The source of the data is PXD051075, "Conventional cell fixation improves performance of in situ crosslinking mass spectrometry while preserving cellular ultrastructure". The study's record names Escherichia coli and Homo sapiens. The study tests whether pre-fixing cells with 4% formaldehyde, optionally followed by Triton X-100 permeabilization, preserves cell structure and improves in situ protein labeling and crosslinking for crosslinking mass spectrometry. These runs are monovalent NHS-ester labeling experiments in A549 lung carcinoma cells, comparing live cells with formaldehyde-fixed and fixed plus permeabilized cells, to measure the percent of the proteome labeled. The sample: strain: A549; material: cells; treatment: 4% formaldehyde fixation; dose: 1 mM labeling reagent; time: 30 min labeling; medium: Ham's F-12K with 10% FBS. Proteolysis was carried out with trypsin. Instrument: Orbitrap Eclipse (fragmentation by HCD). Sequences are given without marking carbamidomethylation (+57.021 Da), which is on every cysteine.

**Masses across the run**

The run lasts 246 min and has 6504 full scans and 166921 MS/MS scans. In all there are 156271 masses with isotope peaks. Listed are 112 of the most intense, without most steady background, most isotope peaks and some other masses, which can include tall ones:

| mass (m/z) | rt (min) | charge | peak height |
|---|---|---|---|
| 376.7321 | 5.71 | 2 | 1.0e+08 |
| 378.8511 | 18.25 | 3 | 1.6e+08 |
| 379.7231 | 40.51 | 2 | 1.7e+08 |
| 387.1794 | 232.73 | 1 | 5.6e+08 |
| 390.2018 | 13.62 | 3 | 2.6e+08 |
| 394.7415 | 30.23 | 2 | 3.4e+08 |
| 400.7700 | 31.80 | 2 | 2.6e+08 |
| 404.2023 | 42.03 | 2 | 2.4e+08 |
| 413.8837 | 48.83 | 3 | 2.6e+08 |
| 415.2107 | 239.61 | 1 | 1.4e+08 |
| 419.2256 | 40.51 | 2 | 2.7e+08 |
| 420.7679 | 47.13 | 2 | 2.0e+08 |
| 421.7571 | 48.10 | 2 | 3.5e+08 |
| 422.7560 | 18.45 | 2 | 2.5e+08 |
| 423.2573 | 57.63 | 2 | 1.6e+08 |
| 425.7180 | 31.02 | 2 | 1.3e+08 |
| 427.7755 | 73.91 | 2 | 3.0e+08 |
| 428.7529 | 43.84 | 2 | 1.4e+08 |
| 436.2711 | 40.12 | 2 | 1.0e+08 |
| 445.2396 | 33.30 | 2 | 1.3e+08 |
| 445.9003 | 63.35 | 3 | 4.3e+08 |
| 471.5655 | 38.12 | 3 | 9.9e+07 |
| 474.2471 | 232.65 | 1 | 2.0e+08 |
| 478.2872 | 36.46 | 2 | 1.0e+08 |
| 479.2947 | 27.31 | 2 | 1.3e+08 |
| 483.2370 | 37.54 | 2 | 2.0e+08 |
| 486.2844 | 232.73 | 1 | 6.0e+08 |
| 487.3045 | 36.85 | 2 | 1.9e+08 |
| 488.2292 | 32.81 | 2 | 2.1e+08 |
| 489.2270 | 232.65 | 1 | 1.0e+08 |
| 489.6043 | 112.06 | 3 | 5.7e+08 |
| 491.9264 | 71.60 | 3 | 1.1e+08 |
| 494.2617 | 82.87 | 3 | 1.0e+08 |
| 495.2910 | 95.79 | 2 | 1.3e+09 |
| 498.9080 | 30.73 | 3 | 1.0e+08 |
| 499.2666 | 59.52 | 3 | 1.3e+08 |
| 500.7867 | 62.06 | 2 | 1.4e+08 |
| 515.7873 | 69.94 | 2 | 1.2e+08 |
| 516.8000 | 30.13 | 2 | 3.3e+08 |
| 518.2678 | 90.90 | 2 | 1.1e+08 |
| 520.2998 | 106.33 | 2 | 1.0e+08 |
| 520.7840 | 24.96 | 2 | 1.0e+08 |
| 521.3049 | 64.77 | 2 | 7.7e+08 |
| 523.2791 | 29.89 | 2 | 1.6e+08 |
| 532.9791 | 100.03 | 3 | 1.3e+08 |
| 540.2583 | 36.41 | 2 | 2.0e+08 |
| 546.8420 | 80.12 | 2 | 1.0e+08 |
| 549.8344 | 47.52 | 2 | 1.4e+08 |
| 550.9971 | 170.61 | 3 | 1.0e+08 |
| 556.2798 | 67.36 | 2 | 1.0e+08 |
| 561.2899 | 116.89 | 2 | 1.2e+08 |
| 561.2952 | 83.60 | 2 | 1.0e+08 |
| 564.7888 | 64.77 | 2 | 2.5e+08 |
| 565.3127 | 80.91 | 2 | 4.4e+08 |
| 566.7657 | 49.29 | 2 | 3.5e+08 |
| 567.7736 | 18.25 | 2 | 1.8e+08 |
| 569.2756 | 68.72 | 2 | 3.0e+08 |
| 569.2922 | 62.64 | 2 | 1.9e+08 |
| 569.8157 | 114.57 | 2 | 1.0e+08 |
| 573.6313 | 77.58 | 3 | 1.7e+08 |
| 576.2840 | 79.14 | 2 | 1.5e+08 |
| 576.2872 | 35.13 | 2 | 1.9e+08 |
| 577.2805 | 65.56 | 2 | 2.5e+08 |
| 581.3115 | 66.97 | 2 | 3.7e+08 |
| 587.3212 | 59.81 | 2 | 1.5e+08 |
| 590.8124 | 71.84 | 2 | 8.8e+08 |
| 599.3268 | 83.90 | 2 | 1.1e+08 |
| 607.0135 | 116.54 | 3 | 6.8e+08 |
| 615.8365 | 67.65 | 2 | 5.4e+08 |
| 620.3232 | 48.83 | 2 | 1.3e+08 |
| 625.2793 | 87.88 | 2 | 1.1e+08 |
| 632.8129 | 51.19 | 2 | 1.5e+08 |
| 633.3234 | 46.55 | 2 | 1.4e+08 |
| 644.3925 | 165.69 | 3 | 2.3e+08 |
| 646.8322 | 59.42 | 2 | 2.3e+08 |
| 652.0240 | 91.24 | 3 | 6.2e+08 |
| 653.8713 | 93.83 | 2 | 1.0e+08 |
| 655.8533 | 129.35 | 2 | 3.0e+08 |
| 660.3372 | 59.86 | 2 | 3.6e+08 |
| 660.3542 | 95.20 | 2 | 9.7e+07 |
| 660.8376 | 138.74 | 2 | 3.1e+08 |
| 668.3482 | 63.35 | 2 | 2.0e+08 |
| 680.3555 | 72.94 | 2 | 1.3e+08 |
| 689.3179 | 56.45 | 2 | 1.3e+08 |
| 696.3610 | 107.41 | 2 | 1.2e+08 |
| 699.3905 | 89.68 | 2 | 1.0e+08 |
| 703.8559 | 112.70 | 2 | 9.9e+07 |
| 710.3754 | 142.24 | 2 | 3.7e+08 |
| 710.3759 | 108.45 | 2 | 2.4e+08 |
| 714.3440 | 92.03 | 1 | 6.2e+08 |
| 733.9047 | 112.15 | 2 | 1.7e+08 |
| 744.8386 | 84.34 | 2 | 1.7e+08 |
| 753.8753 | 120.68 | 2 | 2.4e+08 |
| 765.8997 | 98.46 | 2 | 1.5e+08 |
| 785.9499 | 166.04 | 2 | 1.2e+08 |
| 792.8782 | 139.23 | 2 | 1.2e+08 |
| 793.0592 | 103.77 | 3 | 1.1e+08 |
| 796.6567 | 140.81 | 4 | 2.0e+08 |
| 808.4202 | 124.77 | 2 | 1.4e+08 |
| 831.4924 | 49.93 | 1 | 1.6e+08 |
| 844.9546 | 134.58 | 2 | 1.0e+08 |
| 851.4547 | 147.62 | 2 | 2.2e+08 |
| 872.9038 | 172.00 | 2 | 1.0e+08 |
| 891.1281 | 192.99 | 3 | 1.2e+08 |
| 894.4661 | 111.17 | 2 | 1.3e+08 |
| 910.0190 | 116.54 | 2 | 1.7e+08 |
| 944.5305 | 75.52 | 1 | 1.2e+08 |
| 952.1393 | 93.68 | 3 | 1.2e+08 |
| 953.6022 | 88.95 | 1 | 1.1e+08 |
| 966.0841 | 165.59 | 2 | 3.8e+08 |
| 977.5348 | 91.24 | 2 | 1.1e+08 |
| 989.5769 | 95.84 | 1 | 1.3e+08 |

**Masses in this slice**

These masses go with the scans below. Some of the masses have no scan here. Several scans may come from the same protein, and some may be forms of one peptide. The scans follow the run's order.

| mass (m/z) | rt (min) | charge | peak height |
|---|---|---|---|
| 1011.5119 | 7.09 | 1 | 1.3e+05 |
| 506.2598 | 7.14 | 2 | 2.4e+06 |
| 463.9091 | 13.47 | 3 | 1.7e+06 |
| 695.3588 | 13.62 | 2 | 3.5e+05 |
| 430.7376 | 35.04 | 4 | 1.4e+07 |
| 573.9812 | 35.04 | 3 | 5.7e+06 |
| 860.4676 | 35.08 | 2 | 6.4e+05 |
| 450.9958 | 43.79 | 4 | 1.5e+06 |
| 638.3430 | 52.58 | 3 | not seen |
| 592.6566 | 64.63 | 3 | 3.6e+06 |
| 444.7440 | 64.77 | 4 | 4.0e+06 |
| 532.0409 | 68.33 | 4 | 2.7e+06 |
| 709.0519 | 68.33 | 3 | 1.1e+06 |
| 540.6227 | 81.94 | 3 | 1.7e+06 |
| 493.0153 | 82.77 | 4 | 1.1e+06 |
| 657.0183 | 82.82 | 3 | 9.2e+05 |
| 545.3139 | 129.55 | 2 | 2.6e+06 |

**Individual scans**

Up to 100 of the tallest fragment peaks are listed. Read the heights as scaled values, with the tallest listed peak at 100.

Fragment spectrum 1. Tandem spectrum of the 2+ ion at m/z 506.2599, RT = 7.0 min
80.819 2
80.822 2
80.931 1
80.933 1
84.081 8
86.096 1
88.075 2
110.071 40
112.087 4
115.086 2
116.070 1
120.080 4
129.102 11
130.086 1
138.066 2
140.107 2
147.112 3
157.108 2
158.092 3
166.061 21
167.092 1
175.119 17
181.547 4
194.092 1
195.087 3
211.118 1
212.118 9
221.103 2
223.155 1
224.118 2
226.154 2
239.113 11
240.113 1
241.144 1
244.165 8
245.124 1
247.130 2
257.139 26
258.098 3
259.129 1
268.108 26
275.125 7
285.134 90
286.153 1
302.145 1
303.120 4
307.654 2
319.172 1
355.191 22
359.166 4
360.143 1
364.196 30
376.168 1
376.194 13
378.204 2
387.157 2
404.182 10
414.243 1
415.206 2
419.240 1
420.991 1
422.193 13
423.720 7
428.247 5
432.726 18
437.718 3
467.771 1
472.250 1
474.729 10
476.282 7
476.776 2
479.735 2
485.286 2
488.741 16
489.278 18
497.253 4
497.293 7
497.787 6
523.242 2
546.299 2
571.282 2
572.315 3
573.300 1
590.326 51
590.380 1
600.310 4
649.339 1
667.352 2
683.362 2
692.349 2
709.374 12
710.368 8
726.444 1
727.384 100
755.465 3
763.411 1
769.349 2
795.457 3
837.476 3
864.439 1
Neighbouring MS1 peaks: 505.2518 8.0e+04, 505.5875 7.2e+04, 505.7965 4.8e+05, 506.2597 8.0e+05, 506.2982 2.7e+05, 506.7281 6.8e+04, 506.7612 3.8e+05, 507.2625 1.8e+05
Top candidate: FHHTIGGSR
Posterior probability: 99%
Next best: none
From: Large ribosomal subunit protein eL15 (RPL15, P61313)
Assignments: 175.12 y1, 319.17 y3, 376.19 y4, 489.28 y5, 590.33 y6, 727.38 y7, 364.20 y7 2+, 864.44 y8, 432.73 y8 2+, 285.13 b2, 422.19 b3, 523.24 b4, 157.11 y1-H2O, 158.09 y1-NH3, 245.12 y2-NH3, 302.15 y3-NH3, 359.17 y4-NH3, 472.25 y5-NH3, 572.32 y6-H2O, 573.30 y6-NH3, 709.37 y7-H2O, 355.19 y7-H2O 2+, 423.72 y8-H2O 2+, 404.18 b3-H2O, 257.14 a2, 497.25 precursor-H2O 2+, 211.12 int. HT-CO, 221.10 int. HT-H2O, 239.11 int. HT, 247.13 int. HH-CO, 275.13 int. HH, 86.10 Imm-L/I, 110.07 Imm-H, 112.09 Imm-R-NH3, 120.08 Imm-F

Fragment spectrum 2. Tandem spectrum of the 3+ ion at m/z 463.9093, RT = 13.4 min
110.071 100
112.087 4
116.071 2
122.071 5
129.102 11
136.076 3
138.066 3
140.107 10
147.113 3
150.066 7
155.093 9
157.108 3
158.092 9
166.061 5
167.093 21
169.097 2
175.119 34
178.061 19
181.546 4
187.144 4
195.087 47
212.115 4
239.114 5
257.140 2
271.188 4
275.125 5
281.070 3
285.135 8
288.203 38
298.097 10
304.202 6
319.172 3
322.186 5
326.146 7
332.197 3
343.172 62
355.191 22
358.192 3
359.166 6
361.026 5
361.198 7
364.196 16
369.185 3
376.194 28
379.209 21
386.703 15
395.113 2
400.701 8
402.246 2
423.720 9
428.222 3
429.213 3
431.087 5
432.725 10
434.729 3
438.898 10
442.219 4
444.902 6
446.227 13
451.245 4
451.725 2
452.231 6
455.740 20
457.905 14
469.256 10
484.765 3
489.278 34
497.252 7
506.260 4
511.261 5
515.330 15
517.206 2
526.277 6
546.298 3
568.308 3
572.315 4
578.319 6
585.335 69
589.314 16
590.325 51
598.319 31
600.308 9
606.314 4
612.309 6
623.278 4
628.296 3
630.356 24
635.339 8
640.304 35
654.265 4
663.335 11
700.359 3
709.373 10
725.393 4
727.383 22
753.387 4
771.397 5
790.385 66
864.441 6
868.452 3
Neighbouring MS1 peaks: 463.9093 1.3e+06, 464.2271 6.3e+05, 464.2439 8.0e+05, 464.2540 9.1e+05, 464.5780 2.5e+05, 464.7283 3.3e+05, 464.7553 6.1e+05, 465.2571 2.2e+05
Compared with scan 1, the neutral mass is about 378.20 Da heavier. Recurring here: that scan's y3, y4, y5, y6, y7, y7 2+, y8 and y8 2+. Moved by the same mass: scan 1's b2 to 663.34 (b5 here).
Top candidate: GHK(prop)FHHTIGGSR
Posterior probability: 90%
Next best: none
From: Large ribosomal subunit protein eL15 (RPL15, P61313)
Assignments: 175.12 y1, 319.17 y3, 376.19 y4, 489.28 y5, 590.33 y6, 727.38 y7, 364.20 y7 2+, 864.44 y8, 432.73 y8 2+, 506.26 y9 2+, 598.32 y10 2+, 444.90 y11 3+, 195.09 b2, 379.21 b3, 526.28 b4, 663.34 b5, 400.70 b6 2+, 157.11 y1-H2O, 158.09 y1-NH3, 359.17 y4-NH3, 572.32 y6-H2O, 709.37 y7-H2O, 355.19 y7-H2O 2+, 423.72 y8-H2O 2+, 497.25 y9-H2O 2+, 589.31 y10-H2O 2+, 361.20 b3-H2O, 442.22 b7-H2O 2+, 167.09 a2, 635.34 a5, 457.91 precursor-H2O 3+, 239.11 int. HT, 257.14 int. FH-CO, 275.13 int. HH, 285.14 int. FH, 304.20 int. K(prop)F-CO, 322.19 int. HK(prop), 332.20 int. K(prop)F, 469.26 int. HK(prop)F, 606.31 int. HK(prop)FH, 110.07 Imm-H, 112.09 Imm-R-NH3

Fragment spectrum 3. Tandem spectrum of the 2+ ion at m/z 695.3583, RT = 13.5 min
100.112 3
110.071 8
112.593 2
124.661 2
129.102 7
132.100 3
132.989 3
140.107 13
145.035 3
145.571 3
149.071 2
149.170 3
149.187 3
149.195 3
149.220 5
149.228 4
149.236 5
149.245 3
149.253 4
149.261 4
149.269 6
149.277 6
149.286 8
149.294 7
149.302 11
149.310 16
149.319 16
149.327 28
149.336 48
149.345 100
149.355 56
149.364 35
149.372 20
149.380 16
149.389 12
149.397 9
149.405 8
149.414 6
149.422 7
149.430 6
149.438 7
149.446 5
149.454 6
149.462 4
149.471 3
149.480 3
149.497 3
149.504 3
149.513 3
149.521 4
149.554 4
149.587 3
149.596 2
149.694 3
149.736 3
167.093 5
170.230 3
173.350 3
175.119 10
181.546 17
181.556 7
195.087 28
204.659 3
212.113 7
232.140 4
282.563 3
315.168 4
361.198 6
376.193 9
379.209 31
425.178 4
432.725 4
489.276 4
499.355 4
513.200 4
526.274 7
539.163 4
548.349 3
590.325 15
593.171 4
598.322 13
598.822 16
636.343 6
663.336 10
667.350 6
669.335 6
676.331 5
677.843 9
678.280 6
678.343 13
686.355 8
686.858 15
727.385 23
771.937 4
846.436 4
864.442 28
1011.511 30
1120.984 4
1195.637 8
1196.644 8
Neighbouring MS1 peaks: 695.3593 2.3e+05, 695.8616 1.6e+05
Same neutral mass as scan 2, at another charge and at about the same time. The peaks in common include scan 2's y1, y4, y5, y6, y7, y8, y8 2+ and y10 2+.
Top candidate: GHK(prop)FHHTIGGSR
Posterior probability: 90%
Next best: none
From: Large ribosomal subunit protein eL15 (RPL15, P61313)
Assignments: 175.12 y1, 376.19 y4, 489.28 y5, 590.33 y6, 727.39 y7, 864.44 y8, 432.73 y8 2+, 1011.51 y9, 1195.64 y10, 598.32 y10 2+, 195.09 b2, 379.21 b3, 526.27 b4, 663.34 b5, 846.44 y8-H2O, 361.20 b3-H2O, 167.09 a2, 686.36 precursor-H2O 2+, 315.17 int. IGGS, 110.07 Imm-H, 598.82 y10 2+ iso1, 1196.64 y10 iso1

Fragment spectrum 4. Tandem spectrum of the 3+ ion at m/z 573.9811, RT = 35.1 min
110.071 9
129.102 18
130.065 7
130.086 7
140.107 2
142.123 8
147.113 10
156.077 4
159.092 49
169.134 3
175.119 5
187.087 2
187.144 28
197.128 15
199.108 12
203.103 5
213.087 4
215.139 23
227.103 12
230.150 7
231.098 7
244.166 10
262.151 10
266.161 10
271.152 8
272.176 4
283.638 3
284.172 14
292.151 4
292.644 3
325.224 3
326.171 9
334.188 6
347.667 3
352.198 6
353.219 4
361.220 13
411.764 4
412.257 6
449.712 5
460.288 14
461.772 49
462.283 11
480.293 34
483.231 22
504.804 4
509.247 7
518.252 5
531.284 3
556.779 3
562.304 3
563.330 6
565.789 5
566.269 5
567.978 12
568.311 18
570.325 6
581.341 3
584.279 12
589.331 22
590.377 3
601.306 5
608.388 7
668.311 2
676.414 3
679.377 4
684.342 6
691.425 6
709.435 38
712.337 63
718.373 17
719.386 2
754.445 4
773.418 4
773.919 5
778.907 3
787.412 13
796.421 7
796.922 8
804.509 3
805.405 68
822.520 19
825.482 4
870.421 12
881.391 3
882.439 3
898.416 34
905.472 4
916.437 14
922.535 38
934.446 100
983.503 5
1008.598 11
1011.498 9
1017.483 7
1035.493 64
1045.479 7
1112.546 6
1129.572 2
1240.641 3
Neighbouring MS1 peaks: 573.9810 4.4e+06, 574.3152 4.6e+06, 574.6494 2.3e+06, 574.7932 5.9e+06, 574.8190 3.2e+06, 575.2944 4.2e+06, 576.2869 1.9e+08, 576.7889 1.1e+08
Top candidate: RNPDTQWITKPVHK
Posterior probability: 99%
Next best: none
From: Large ribosomal subunit protein eL15 (RPL15, P61313)
Assignments: 147.11 y1, 284.17 y2, 480.29 y4, 608.39 y5, 709.44 y6, 822.52 y7, 411.76 y7 2+, 1008.60 y8, 504.80 y8 2+, 271.15 b2, 483.23 b4, 584.28 b5, 292.64 b5 2+, 712.34 b6, 898.42 b7, 449.71 b7 2+, 1011.50 b8, 1112.55 b9, 556.78 b9 2+, 1240.64 b10, 787.41 b13 2+, 129.10 y1-H2O, 130.09 y1-NH3, 266.16 y2-H2O, 462.28 y4-H2O, 691.43 y6-H2O, 804.51 y7-H2O, 773.42 y13-H2O 2+, 566.27 b5-H2O, 283.64 b5-H2O 2+, 347.67 b6-H2O 2+, 881.39 b7-NH3, 778.91 b13-NH3 2+, 684.34 a6, 870.42 a7, 983.50 a8, 567.98 precursor-H2O 3+, 568.31 precursor-NH3 3+, 325.22 int. KPV, 334.19 int. PVH, 110.07 Imm-H, 159.09 Imm-W, 773.92 y13-H2O 2+ iso1
Apparently also in the isolation window: ITESEEVVSR, 2+, precursor 574.79. Ions: 175.12 y1, 215.14 b2, 262.15 y2, 361.22 y3, 460.29 y4, 589.33 y5, 718.37 y6, 805.41 y7, 934.45 y8, 1035.49 y9

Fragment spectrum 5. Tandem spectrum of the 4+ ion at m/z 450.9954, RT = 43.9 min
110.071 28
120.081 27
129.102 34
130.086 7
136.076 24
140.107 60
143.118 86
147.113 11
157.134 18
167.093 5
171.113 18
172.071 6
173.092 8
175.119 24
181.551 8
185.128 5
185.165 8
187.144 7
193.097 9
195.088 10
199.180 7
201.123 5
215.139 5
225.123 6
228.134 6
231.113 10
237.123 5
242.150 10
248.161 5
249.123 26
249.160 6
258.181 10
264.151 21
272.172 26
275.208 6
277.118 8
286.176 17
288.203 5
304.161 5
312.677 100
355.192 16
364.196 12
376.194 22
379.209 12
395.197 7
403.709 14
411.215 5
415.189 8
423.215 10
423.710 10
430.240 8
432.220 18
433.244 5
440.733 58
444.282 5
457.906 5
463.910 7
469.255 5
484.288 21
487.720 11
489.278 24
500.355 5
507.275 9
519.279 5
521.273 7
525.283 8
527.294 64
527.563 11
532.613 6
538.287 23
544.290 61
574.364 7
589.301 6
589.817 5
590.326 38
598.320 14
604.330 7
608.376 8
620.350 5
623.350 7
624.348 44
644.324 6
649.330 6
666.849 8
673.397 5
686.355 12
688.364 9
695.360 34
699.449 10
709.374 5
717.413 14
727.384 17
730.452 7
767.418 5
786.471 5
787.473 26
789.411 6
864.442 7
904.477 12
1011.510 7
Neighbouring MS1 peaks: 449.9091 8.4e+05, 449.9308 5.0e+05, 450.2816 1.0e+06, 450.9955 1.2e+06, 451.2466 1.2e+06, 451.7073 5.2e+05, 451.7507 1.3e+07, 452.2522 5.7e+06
Relative to scan 2, this peptide measures about 411.25 Da heavier. The peaks in common include that scan's y1, y4, y5, y6, y7, y7 2+, y8 and y10 2+.
Top candidate: GLGK(prop)GHK(prop)FHHTIGGSR
Posterior probability: 90%
Next best: none
From: Large ribosomal subunit protein eL15 (RPL15, P61313)
Assignments: 175.12 y1, 376.19 y4, 489.28 y5, 590.33 y6, 727.38 y7, 364.20 y7 2+, 864.44 y8, 1011.51 y9, 598.32 y10 2+, 666.85 y11 2+, 695.36 y12 2+, 463.91 y12 3+, 525.28 y13 3+, 544.29 y14 3+, 171.11 b2, 228.13 b3, 709.37 y7-H2O, 355.19 y7-H2O 2+, 686.36 y12-H2O 2+, 143.12 a2, 379.21 int. K(prop)GH, 469.26 int. HK(prop)F, 110.07 Imm-H, 120.08 Imm-F

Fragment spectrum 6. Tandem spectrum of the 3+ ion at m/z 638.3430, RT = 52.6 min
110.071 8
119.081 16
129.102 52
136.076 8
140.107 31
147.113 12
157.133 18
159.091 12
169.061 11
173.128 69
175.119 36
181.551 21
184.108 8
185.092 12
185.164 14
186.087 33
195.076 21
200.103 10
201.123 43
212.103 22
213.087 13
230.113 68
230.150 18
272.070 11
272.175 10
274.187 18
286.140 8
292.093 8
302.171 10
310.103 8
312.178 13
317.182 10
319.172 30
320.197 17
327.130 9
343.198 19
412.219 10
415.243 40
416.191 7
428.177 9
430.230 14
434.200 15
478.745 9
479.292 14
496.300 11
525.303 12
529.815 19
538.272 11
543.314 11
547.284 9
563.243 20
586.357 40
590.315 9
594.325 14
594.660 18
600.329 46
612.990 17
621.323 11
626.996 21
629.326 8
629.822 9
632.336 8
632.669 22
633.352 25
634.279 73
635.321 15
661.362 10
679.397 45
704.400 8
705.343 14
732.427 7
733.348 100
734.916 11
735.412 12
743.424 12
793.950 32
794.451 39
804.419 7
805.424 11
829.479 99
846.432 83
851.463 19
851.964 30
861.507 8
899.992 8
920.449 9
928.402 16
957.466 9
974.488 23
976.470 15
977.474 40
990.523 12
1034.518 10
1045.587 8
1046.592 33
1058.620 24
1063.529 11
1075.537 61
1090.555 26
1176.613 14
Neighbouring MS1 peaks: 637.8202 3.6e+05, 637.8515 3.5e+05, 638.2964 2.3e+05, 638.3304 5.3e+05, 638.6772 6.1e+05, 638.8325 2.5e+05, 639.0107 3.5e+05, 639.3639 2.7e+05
Top candidate: NPDTQWITKPVHK(prop)HR
Posterior probability: 90%
Next best: none
From: Large ribosomal subunit protein eL15 (RPL15, P61313)
Assignments: 175.12 y1, 312.18 y2, 496.30 y3, 633.35 y4, 317.18 y4 2+, 732.43 y5, 829.48 y6, 415.24 y6 2+, 479.29 y7 2+, 1058.62 y8, 529.82 y8 2+, 586.36 y9 2+, 679.40 y10 2+, 743.42 y11 2+, 793.95 y12 2+, 851.46 y13 2+, 899.99 y14 2+, 600.33 y14 3+, 212.10 b2, 327.13 b3, 428.18 b4, 734.92 y11-NH3 2+, 195.08 b2-NH3, 310.10 b3-NH3, 184.11 a2, 632.34 precursor-H2O 3+, 632.67 precursor-NH3 3+, 416.19 int. TQW, 110.07 Imm-H, 159.09 Imm-W, 735.41 y11-NH3 2+ iso1, 794.45 y12 2+ iso1, 851.96 y13 2+ iso1

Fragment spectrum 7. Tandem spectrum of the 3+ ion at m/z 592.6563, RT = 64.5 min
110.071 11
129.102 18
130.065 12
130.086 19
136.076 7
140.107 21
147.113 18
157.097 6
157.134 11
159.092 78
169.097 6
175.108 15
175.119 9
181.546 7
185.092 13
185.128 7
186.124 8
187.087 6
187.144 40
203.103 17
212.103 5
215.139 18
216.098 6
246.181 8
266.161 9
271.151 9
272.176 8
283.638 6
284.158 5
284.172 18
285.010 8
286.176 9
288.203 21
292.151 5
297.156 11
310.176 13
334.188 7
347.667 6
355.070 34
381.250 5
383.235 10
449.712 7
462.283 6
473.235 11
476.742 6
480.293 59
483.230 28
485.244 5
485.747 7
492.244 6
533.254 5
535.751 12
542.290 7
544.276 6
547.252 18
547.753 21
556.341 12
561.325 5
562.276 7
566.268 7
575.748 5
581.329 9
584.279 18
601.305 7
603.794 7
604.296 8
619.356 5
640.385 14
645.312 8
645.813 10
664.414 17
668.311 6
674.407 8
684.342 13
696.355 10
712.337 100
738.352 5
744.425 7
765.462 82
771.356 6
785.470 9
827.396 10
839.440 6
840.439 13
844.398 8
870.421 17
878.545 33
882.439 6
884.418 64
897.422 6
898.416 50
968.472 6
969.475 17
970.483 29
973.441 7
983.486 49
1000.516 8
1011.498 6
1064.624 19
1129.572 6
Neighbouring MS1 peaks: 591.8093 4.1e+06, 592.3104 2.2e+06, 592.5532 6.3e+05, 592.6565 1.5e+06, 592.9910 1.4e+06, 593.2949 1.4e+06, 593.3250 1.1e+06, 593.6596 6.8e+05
Relative to scan 4, this peptide measures about 56.03 Da heavier. Shared peaks include scan 4's b5, b6, b7, b7 2+, b8, y1, y2 and y4. Shifted by that mass: scan 4's y5 to 664.41, y6 to 765.46, y7 to 878.55, y8 to 1064.62.
Top candidate: RNPDTQWITK(prop)PVHK
Posterior probability: 90%
Next best: none
From: Large ribosomal subunit protein eL15 (RPL15, P61313)
Assignments: 147.11 y1, 284.17 y2, 480.29 y4, 664.41 y5, 765.46 y6, 878.55 y7, 1064.62 y8, 271.15 b2, 483.23 b4, 584.28 b5, 712.34 b6, 898.42 b7, 449.71 b7 2+, 1011.50 b8, 129.10 y1-H2O, 130.09 y1-NH3, 266.16 y2-H2O, 462.28 y4-H2O, 566.27 b5-H2O, 283.64 b5-H2O 2+, 347.67 b6-H2O 2+, 684.34 a6, 870.42 a7, 187.14 int. IT-CO, 212.10 int. NP, 215.14 int. IT, 286.18 int. TK(prop), 334.19 int. PVH, 381.25 int. K(prop)PV, 110.07 Imm-H, 159.09 Imm-W

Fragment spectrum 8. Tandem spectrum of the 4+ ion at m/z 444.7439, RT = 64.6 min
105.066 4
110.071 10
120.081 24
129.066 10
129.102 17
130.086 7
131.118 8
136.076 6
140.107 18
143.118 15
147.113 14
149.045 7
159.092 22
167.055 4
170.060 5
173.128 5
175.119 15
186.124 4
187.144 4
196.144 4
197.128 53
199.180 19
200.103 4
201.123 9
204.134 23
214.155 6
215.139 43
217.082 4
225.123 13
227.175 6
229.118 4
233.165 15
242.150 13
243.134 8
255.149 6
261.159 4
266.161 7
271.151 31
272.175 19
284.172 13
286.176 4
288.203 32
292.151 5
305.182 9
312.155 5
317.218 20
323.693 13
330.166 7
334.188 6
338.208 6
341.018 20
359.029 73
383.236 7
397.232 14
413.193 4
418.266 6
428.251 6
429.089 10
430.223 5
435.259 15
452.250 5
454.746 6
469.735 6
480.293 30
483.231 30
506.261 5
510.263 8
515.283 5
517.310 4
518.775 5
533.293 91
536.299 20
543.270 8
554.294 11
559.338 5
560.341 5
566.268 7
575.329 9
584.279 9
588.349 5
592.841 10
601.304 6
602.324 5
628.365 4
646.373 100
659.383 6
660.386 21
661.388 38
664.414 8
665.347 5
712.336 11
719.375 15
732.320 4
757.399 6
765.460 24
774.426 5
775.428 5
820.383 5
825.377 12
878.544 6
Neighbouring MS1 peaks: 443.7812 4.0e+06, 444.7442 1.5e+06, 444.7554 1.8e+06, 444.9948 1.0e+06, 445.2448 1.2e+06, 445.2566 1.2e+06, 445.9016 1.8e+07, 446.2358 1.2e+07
The same neutral mass as scan 7, in a different charge state and at about the same time. Recurring here: scan 7's b5, b6, y1, y2, y4, y5, y6 and y7.
Top candidate: RNPDTQWITK(prop)PVHK
Posterior probability: 90%
Next best: none
From: Large ribosomal subunit protein eL15 (RPL15, P61313)
Assignments: 147.11 y1, 284.17 y2, 383.24 y3, 480.29 y4, 664.41 y5, 765.46 y6, 878.54 y7, 271.15 b2, 483.23 b4, 584.28 b5, 712.34 b6, 129.10 y1-H2O, 130.09 y1-NH3, 266.16 y2-H2O, 566.27 b5-H2O, 110.07 Imm-H, 159.09 Imm-W

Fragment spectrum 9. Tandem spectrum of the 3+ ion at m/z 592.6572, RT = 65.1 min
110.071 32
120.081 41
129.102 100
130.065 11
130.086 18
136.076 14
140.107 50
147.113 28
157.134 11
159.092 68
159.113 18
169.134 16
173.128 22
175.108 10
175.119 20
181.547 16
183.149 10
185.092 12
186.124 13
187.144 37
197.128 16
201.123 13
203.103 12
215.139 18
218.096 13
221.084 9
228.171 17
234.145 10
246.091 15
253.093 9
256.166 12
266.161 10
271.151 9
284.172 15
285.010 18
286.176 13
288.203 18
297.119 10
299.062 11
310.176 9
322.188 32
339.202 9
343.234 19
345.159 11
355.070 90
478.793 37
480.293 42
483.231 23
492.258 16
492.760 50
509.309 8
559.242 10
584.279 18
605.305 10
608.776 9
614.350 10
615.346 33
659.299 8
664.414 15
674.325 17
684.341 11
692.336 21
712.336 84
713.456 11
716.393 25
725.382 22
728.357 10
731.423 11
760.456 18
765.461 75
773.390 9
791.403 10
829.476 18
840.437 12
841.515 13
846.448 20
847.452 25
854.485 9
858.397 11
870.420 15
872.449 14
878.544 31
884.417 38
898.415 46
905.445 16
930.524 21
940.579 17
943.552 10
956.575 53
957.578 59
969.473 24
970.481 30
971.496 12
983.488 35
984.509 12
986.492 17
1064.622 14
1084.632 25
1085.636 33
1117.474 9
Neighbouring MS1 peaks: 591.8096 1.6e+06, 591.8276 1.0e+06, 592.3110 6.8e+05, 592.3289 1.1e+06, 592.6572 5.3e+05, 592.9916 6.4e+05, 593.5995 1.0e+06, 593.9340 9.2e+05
The same precursor as scan 7. Shared peaks include that scan's b7, y1, y2, y4, y5, y6, y7 and y8.
Top candidate: RNPDTQWITK(prop)PVHK
Posterior probability: 90%
Next best: none
From: Large ribosomal subunit protein eL15 (RPL15, P61313)
Assignments: 147.11 y1, 284.17 y2, 480.29 y4, 664.41 y5, 765.46 y6, 878.54 y7, 1064.62 y8, 271.15 b2, 483.23 b4, 584.28 b5, 712.34 b6, 898.42 b7, 129.10 y1-H2O, 130.09 y1-NH3, 266.16 y2-H2O, 684.34 a6, 870.42 a7, 110.07 Imm-H, 159.09 Imm-W

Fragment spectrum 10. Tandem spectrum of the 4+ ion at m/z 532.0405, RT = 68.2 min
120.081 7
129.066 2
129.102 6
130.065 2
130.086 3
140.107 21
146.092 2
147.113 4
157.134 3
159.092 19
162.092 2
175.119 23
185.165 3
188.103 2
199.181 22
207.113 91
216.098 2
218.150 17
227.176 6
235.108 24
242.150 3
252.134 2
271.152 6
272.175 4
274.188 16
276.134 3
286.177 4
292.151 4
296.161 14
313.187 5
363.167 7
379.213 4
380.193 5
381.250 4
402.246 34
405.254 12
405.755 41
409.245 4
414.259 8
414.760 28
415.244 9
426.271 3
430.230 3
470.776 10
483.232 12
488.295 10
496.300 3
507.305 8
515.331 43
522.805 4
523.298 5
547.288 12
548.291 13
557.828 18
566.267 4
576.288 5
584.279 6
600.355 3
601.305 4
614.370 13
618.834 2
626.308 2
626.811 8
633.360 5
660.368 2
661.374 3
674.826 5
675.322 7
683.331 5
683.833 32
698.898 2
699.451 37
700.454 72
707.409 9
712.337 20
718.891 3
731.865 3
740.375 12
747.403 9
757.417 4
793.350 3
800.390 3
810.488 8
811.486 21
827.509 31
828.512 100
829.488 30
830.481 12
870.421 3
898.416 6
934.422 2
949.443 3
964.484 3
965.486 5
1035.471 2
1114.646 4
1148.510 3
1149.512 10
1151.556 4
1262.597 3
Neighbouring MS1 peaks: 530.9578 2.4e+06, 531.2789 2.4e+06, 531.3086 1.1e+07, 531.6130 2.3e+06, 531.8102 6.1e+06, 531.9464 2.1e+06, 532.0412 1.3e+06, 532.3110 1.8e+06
Relative to scan 6, the neutral mass is about 212.13 Da heavier. Recurring here: scan 6's y1, y3, y4 and y6 2+.
Top candidate: RNPDTQWITK(prop)PVHK(prop)HR
Posterior probability: 90%
Next best: none
From: Large ribosomal subunit protein eL15 (RPL15, P61313)
Assignments: 175.12 y1, 496.30 y3, 633.36 y4, 415.24 y6 2+, 507.31 y7 2+, 1114.65 y8, 557.83 y8 2+, 614.37 y9 2+, 707.41 y10 2+, 271.15 b2, 483.23 b4, 584.28 b5, 712.34 b6, 898.42 b7, 698.90 y10-NH3 2+, 566.27 b5-H2O, 870.42 a7, 159.09 Imm-W

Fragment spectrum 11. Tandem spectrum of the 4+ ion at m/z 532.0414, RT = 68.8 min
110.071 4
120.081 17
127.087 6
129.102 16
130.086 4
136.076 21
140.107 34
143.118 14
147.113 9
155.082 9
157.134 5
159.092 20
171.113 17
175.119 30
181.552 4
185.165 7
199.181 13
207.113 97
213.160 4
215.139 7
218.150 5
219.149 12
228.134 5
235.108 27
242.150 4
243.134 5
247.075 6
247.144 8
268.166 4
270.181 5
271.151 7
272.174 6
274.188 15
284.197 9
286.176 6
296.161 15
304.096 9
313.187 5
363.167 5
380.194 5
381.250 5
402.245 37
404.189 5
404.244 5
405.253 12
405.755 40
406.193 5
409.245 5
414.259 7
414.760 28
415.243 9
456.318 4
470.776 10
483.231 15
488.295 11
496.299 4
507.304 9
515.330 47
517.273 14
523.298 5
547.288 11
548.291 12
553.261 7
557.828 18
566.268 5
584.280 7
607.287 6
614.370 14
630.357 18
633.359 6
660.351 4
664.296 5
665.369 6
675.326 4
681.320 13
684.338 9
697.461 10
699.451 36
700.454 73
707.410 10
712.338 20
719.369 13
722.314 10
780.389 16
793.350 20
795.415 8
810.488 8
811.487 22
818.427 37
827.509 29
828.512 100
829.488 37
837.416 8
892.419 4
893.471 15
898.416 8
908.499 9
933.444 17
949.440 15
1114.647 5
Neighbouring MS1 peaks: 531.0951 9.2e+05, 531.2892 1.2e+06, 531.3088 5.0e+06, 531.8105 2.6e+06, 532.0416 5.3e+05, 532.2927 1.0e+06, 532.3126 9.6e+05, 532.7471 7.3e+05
The same precursor as scan 10. Recurring here: scan 10's y3, y4, y6 2+, y7 2+, y8, y8 2+, y9 2+ and y10 2+.
Top candidate: RNPDTQWITK(prop)PVHK(prop)HR
Posterior probability: 75%
Next best: none
From: Large ribosomal subunit protein eL15 (RPL15, P61313), if the peptide is right
Assignments: 175.12 y1, 496.30 y3, 633.36 y4, 415.24 y6 2+, 507.30 y7 2+, 1114.65 y8, 557.83 y8 2+, 614.37 y9 2+, 707.41 y10 2+, 271.15 b2, 483.23 b4, 584.28 b5, 712.34 b6, 898.42 b7, 566.27 b5-H2O, 684.34 a6, 110.07 Imm-H, 159.09 Imm-W

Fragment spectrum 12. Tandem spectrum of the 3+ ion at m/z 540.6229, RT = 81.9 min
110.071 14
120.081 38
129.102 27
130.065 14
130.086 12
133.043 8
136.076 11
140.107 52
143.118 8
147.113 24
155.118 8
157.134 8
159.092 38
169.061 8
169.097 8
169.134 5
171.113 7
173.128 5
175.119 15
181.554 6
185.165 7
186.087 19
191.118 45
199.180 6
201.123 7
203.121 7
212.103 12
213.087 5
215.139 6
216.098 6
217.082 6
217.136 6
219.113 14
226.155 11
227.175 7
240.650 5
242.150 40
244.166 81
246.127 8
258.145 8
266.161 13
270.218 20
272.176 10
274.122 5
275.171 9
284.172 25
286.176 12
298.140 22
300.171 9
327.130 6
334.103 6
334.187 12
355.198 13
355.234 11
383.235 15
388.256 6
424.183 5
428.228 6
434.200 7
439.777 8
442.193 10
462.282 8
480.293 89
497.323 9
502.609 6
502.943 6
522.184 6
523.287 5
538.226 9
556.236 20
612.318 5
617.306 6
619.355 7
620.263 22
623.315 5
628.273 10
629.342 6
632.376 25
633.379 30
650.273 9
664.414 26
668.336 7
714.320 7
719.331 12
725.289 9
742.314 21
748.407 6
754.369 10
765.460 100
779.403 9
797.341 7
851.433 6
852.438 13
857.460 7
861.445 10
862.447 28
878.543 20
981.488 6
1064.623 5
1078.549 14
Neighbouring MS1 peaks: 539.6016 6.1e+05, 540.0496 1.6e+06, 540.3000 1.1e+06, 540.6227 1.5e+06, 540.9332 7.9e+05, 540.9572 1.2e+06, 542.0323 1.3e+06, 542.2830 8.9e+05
Compared with scan 8, this peptide measures about 156.10 Da lighter. Shared peaks include scan 8's y1, y2, y3, y4, y5, y6 and y7. Shifted by that mass: that scan's b4 to 327.13 (b3 here), b6 to 556.24 (b5 here).
Top candidate: NPDTQWITK(prop)PVHK
Posterior probability: 90%
Next best: none
From: Large ribosomal subunit protein eL15 (RPL15, P61313)
Assignments: 147.11 y1, 284.17 y2, 383.24 y3, 480.29 y4, 240.65 y4 2+, 664.41 y5, 765.46 y6, 878.54 y7, 439.78 y7 2+, 1064.62 y8, 502.61 y12 3+, 212.10 b2, 327.13 b3, 556.24 b5, 742.31 b6, 129.10 y1-H2O, 130.09 y1-NH3, 266.16 y2-H2O, 462.28 y4-H2O, 538.23 b5-H2O, 725.29 b6-NH3, 714.32 a6, 334.19 int. PVH, 428.23 int. QWI, 442.19 int. PDTQ, 628.27 int. PDTQW, 110.07 Imm-H, 159.09 Imm-W, 502.94 y12 3+ iso1

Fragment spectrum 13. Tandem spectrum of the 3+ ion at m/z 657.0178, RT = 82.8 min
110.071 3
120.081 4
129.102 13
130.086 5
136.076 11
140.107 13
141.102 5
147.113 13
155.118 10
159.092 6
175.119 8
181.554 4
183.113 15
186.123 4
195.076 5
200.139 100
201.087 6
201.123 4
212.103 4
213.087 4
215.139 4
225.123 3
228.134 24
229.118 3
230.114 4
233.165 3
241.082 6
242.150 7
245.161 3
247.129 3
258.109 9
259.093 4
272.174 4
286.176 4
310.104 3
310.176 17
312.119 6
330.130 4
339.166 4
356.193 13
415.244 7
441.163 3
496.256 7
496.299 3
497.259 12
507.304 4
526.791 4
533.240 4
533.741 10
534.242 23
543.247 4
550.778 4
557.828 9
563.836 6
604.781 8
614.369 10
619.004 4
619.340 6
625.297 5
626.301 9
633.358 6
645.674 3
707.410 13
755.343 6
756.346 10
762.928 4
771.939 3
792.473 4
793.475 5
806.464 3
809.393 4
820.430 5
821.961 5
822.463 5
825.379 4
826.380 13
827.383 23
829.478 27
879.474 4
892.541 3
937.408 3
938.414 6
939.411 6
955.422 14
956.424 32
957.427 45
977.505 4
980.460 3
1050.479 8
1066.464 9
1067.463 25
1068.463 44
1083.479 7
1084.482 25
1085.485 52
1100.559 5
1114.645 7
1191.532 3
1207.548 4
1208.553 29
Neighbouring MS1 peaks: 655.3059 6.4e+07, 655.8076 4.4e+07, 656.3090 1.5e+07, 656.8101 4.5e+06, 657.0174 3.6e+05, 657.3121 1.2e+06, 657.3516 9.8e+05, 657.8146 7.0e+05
Top candidate: NPDTQWITK(prop)PVHK(prop)HR
Posterior probability: 40%
Next best: none
From: Large ribosomal subunit protein eL15 (RPL15, P61313), if the peptide is right
Assignments: 175.12 y1, 496.30 y3, 633.36 y4, 829.48 y6, 415.24 y6 2+, 507.30 y7 2+, 1114.65 y8, 557.83 y8 2+, 614.37 y9 2+, 707.41 y10 2+, 821.96 y12 2+, 879.47 y13 2+, 619.00 y14 3+, 212.10 b2, 762.93 y11-NH3 2+, 195.08 b2-NH3, 310.10 b3-NH3, 939.41 b8-NH3, 820.43 b13-H2O 2+, 110.07 Imm-H, 159.09 Imm-W, 619.34 y14 3+ iso1, 822.46 y12 2+ iso1

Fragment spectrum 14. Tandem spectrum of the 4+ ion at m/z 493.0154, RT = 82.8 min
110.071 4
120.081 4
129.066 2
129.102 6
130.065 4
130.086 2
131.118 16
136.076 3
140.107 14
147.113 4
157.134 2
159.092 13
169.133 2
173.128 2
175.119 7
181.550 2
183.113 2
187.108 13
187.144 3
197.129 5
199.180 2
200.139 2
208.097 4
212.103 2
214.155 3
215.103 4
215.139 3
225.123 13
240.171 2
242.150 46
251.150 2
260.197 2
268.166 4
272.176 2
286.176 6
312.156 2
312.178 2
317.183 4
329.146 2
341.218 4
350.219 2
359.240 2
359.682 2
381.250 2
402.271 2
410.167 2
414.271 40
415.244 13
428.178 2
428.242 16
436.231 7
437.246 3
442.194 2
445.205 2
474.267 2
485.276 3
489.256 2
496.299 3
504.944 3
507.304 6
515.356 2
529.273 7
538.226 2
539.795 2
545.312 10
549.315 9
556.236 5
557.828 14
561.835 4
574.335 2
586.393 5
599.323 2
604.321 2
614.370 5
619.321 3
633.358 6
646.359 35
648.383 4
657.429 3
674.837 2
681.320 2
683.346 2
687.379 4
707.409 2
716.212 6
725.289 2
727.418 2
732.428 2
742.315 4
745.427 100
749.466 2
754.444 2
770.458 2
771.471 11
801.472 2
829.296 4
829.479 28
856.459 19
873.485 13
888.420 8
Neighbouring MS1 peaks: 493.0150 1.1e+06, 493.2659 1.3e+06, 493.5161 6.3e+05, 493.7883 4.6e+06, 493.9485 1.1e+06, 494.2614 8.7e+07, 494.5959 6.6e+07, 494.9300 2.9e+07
Against scan 6, the neutral mass is about 56.03 Da heavier. Shared peaks include scan 6's y1, y2, y3, y4, y4 2+, y5, y6 and y6 2+. Shifted by that mass, divided by the ion's charge: scan 6's y7 2+ to 507.30, y8 2+ to 557.83, y9 2+ to 614.37, y10 2+ to 707.41.
Top candidate: NPDTQWITK(prop)PVHK(prop)HR
Posterior probability: 90%
Next best: none
From: Large ribosomal subunit protein eL15 (RPL15, P61313)
Assignments: 175.12 y1, 312.18 y2, 496.30 y3, 633.36 y4, 317.18 y4 2+, 732.43 y5, 829.48 y6, 415.24 y6 2+, 507.30 y7 2+, 557.83 y8 2+, 614.37 y9 2+, 707.41 y10 2+, 212.10 b2, 428.18 b4, 556.24 b5, 742.32 b6, 619.32 b10 2+, 549.32 y8-NH3 2+, 410.17 b4-H2O, 538.23 b5-H2O, 725.29 b6-NH3, 381.25 int. K(prop)PV, 442.19 int. PDTQ, 529.27 int. TQWI, 110.07 Imm-H, 159.09 Imm-W

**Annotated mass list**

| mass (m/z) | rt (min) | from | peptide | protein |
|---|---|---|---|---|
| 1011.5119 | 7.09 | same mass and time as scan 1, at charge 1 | FHHTIGGSR | RPL15 |
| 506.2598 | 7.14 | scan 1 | FHHTIGGSR | RPL15 |
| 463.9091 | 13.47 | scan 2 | GHK(prop)FHHTIGGSR | RPL15 |
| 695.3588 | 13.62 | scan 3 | GHK(prop)FHHTIGGSR | RPL15 |
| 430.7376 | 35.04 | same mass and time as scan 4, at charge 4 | RNPDTQWITKPVHK | RPL15 |
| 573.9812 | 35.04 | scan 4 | RNPDTQWITKPVHK | RPL15 |
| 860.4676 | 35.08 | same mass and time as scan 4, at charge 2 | RNPDTQWITKPVHK | RPL15 |
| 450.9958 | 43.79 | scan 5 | GLGK(prop)GHK(prop)FHHTIGGSR | RPL15 |
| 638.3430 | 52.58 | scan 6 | NPDTQWITKPVHK(prop)HR | RPL15 |
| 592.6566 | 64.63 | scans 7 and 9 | RNPDTQWITK(prop)PVHK | RPL15 |
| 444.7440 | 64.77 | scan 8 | RNPDTQWITK(prop)PVHK | RPL15 |
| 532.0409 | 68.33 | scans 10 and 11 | RNPDTQWITK(prop)PVHK(prop)HR | RPL15 |
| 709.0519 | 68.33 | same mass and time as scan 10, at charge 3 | RNPDTQWITK(prop)PVHK(prop)HR | RPL15 |
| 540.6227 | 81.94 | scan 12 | NPDTQWITK(prop)PVHK | RPL15 |
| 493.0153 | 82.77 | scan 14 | NPDTQWITK(prop)PVHK(prop)HR | RPL15 |
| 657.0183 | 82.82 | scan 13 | NPDTQWITK(prop)PVHK(prop)HR (only a guess) | RPL15, if the peptide is right |
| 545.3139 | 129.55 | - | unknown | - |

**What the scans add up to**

- Scans 1, 2, 3, 4, 5, 6, 7, 8, 9, 10, 12 and 14: 7 peptides of Large ribosomal subunit protein eL15 (RPL15, P61313). These scans cover residues 144-159 and 173-188 of its 204 residues. Scans 11 and 13 may belong here too.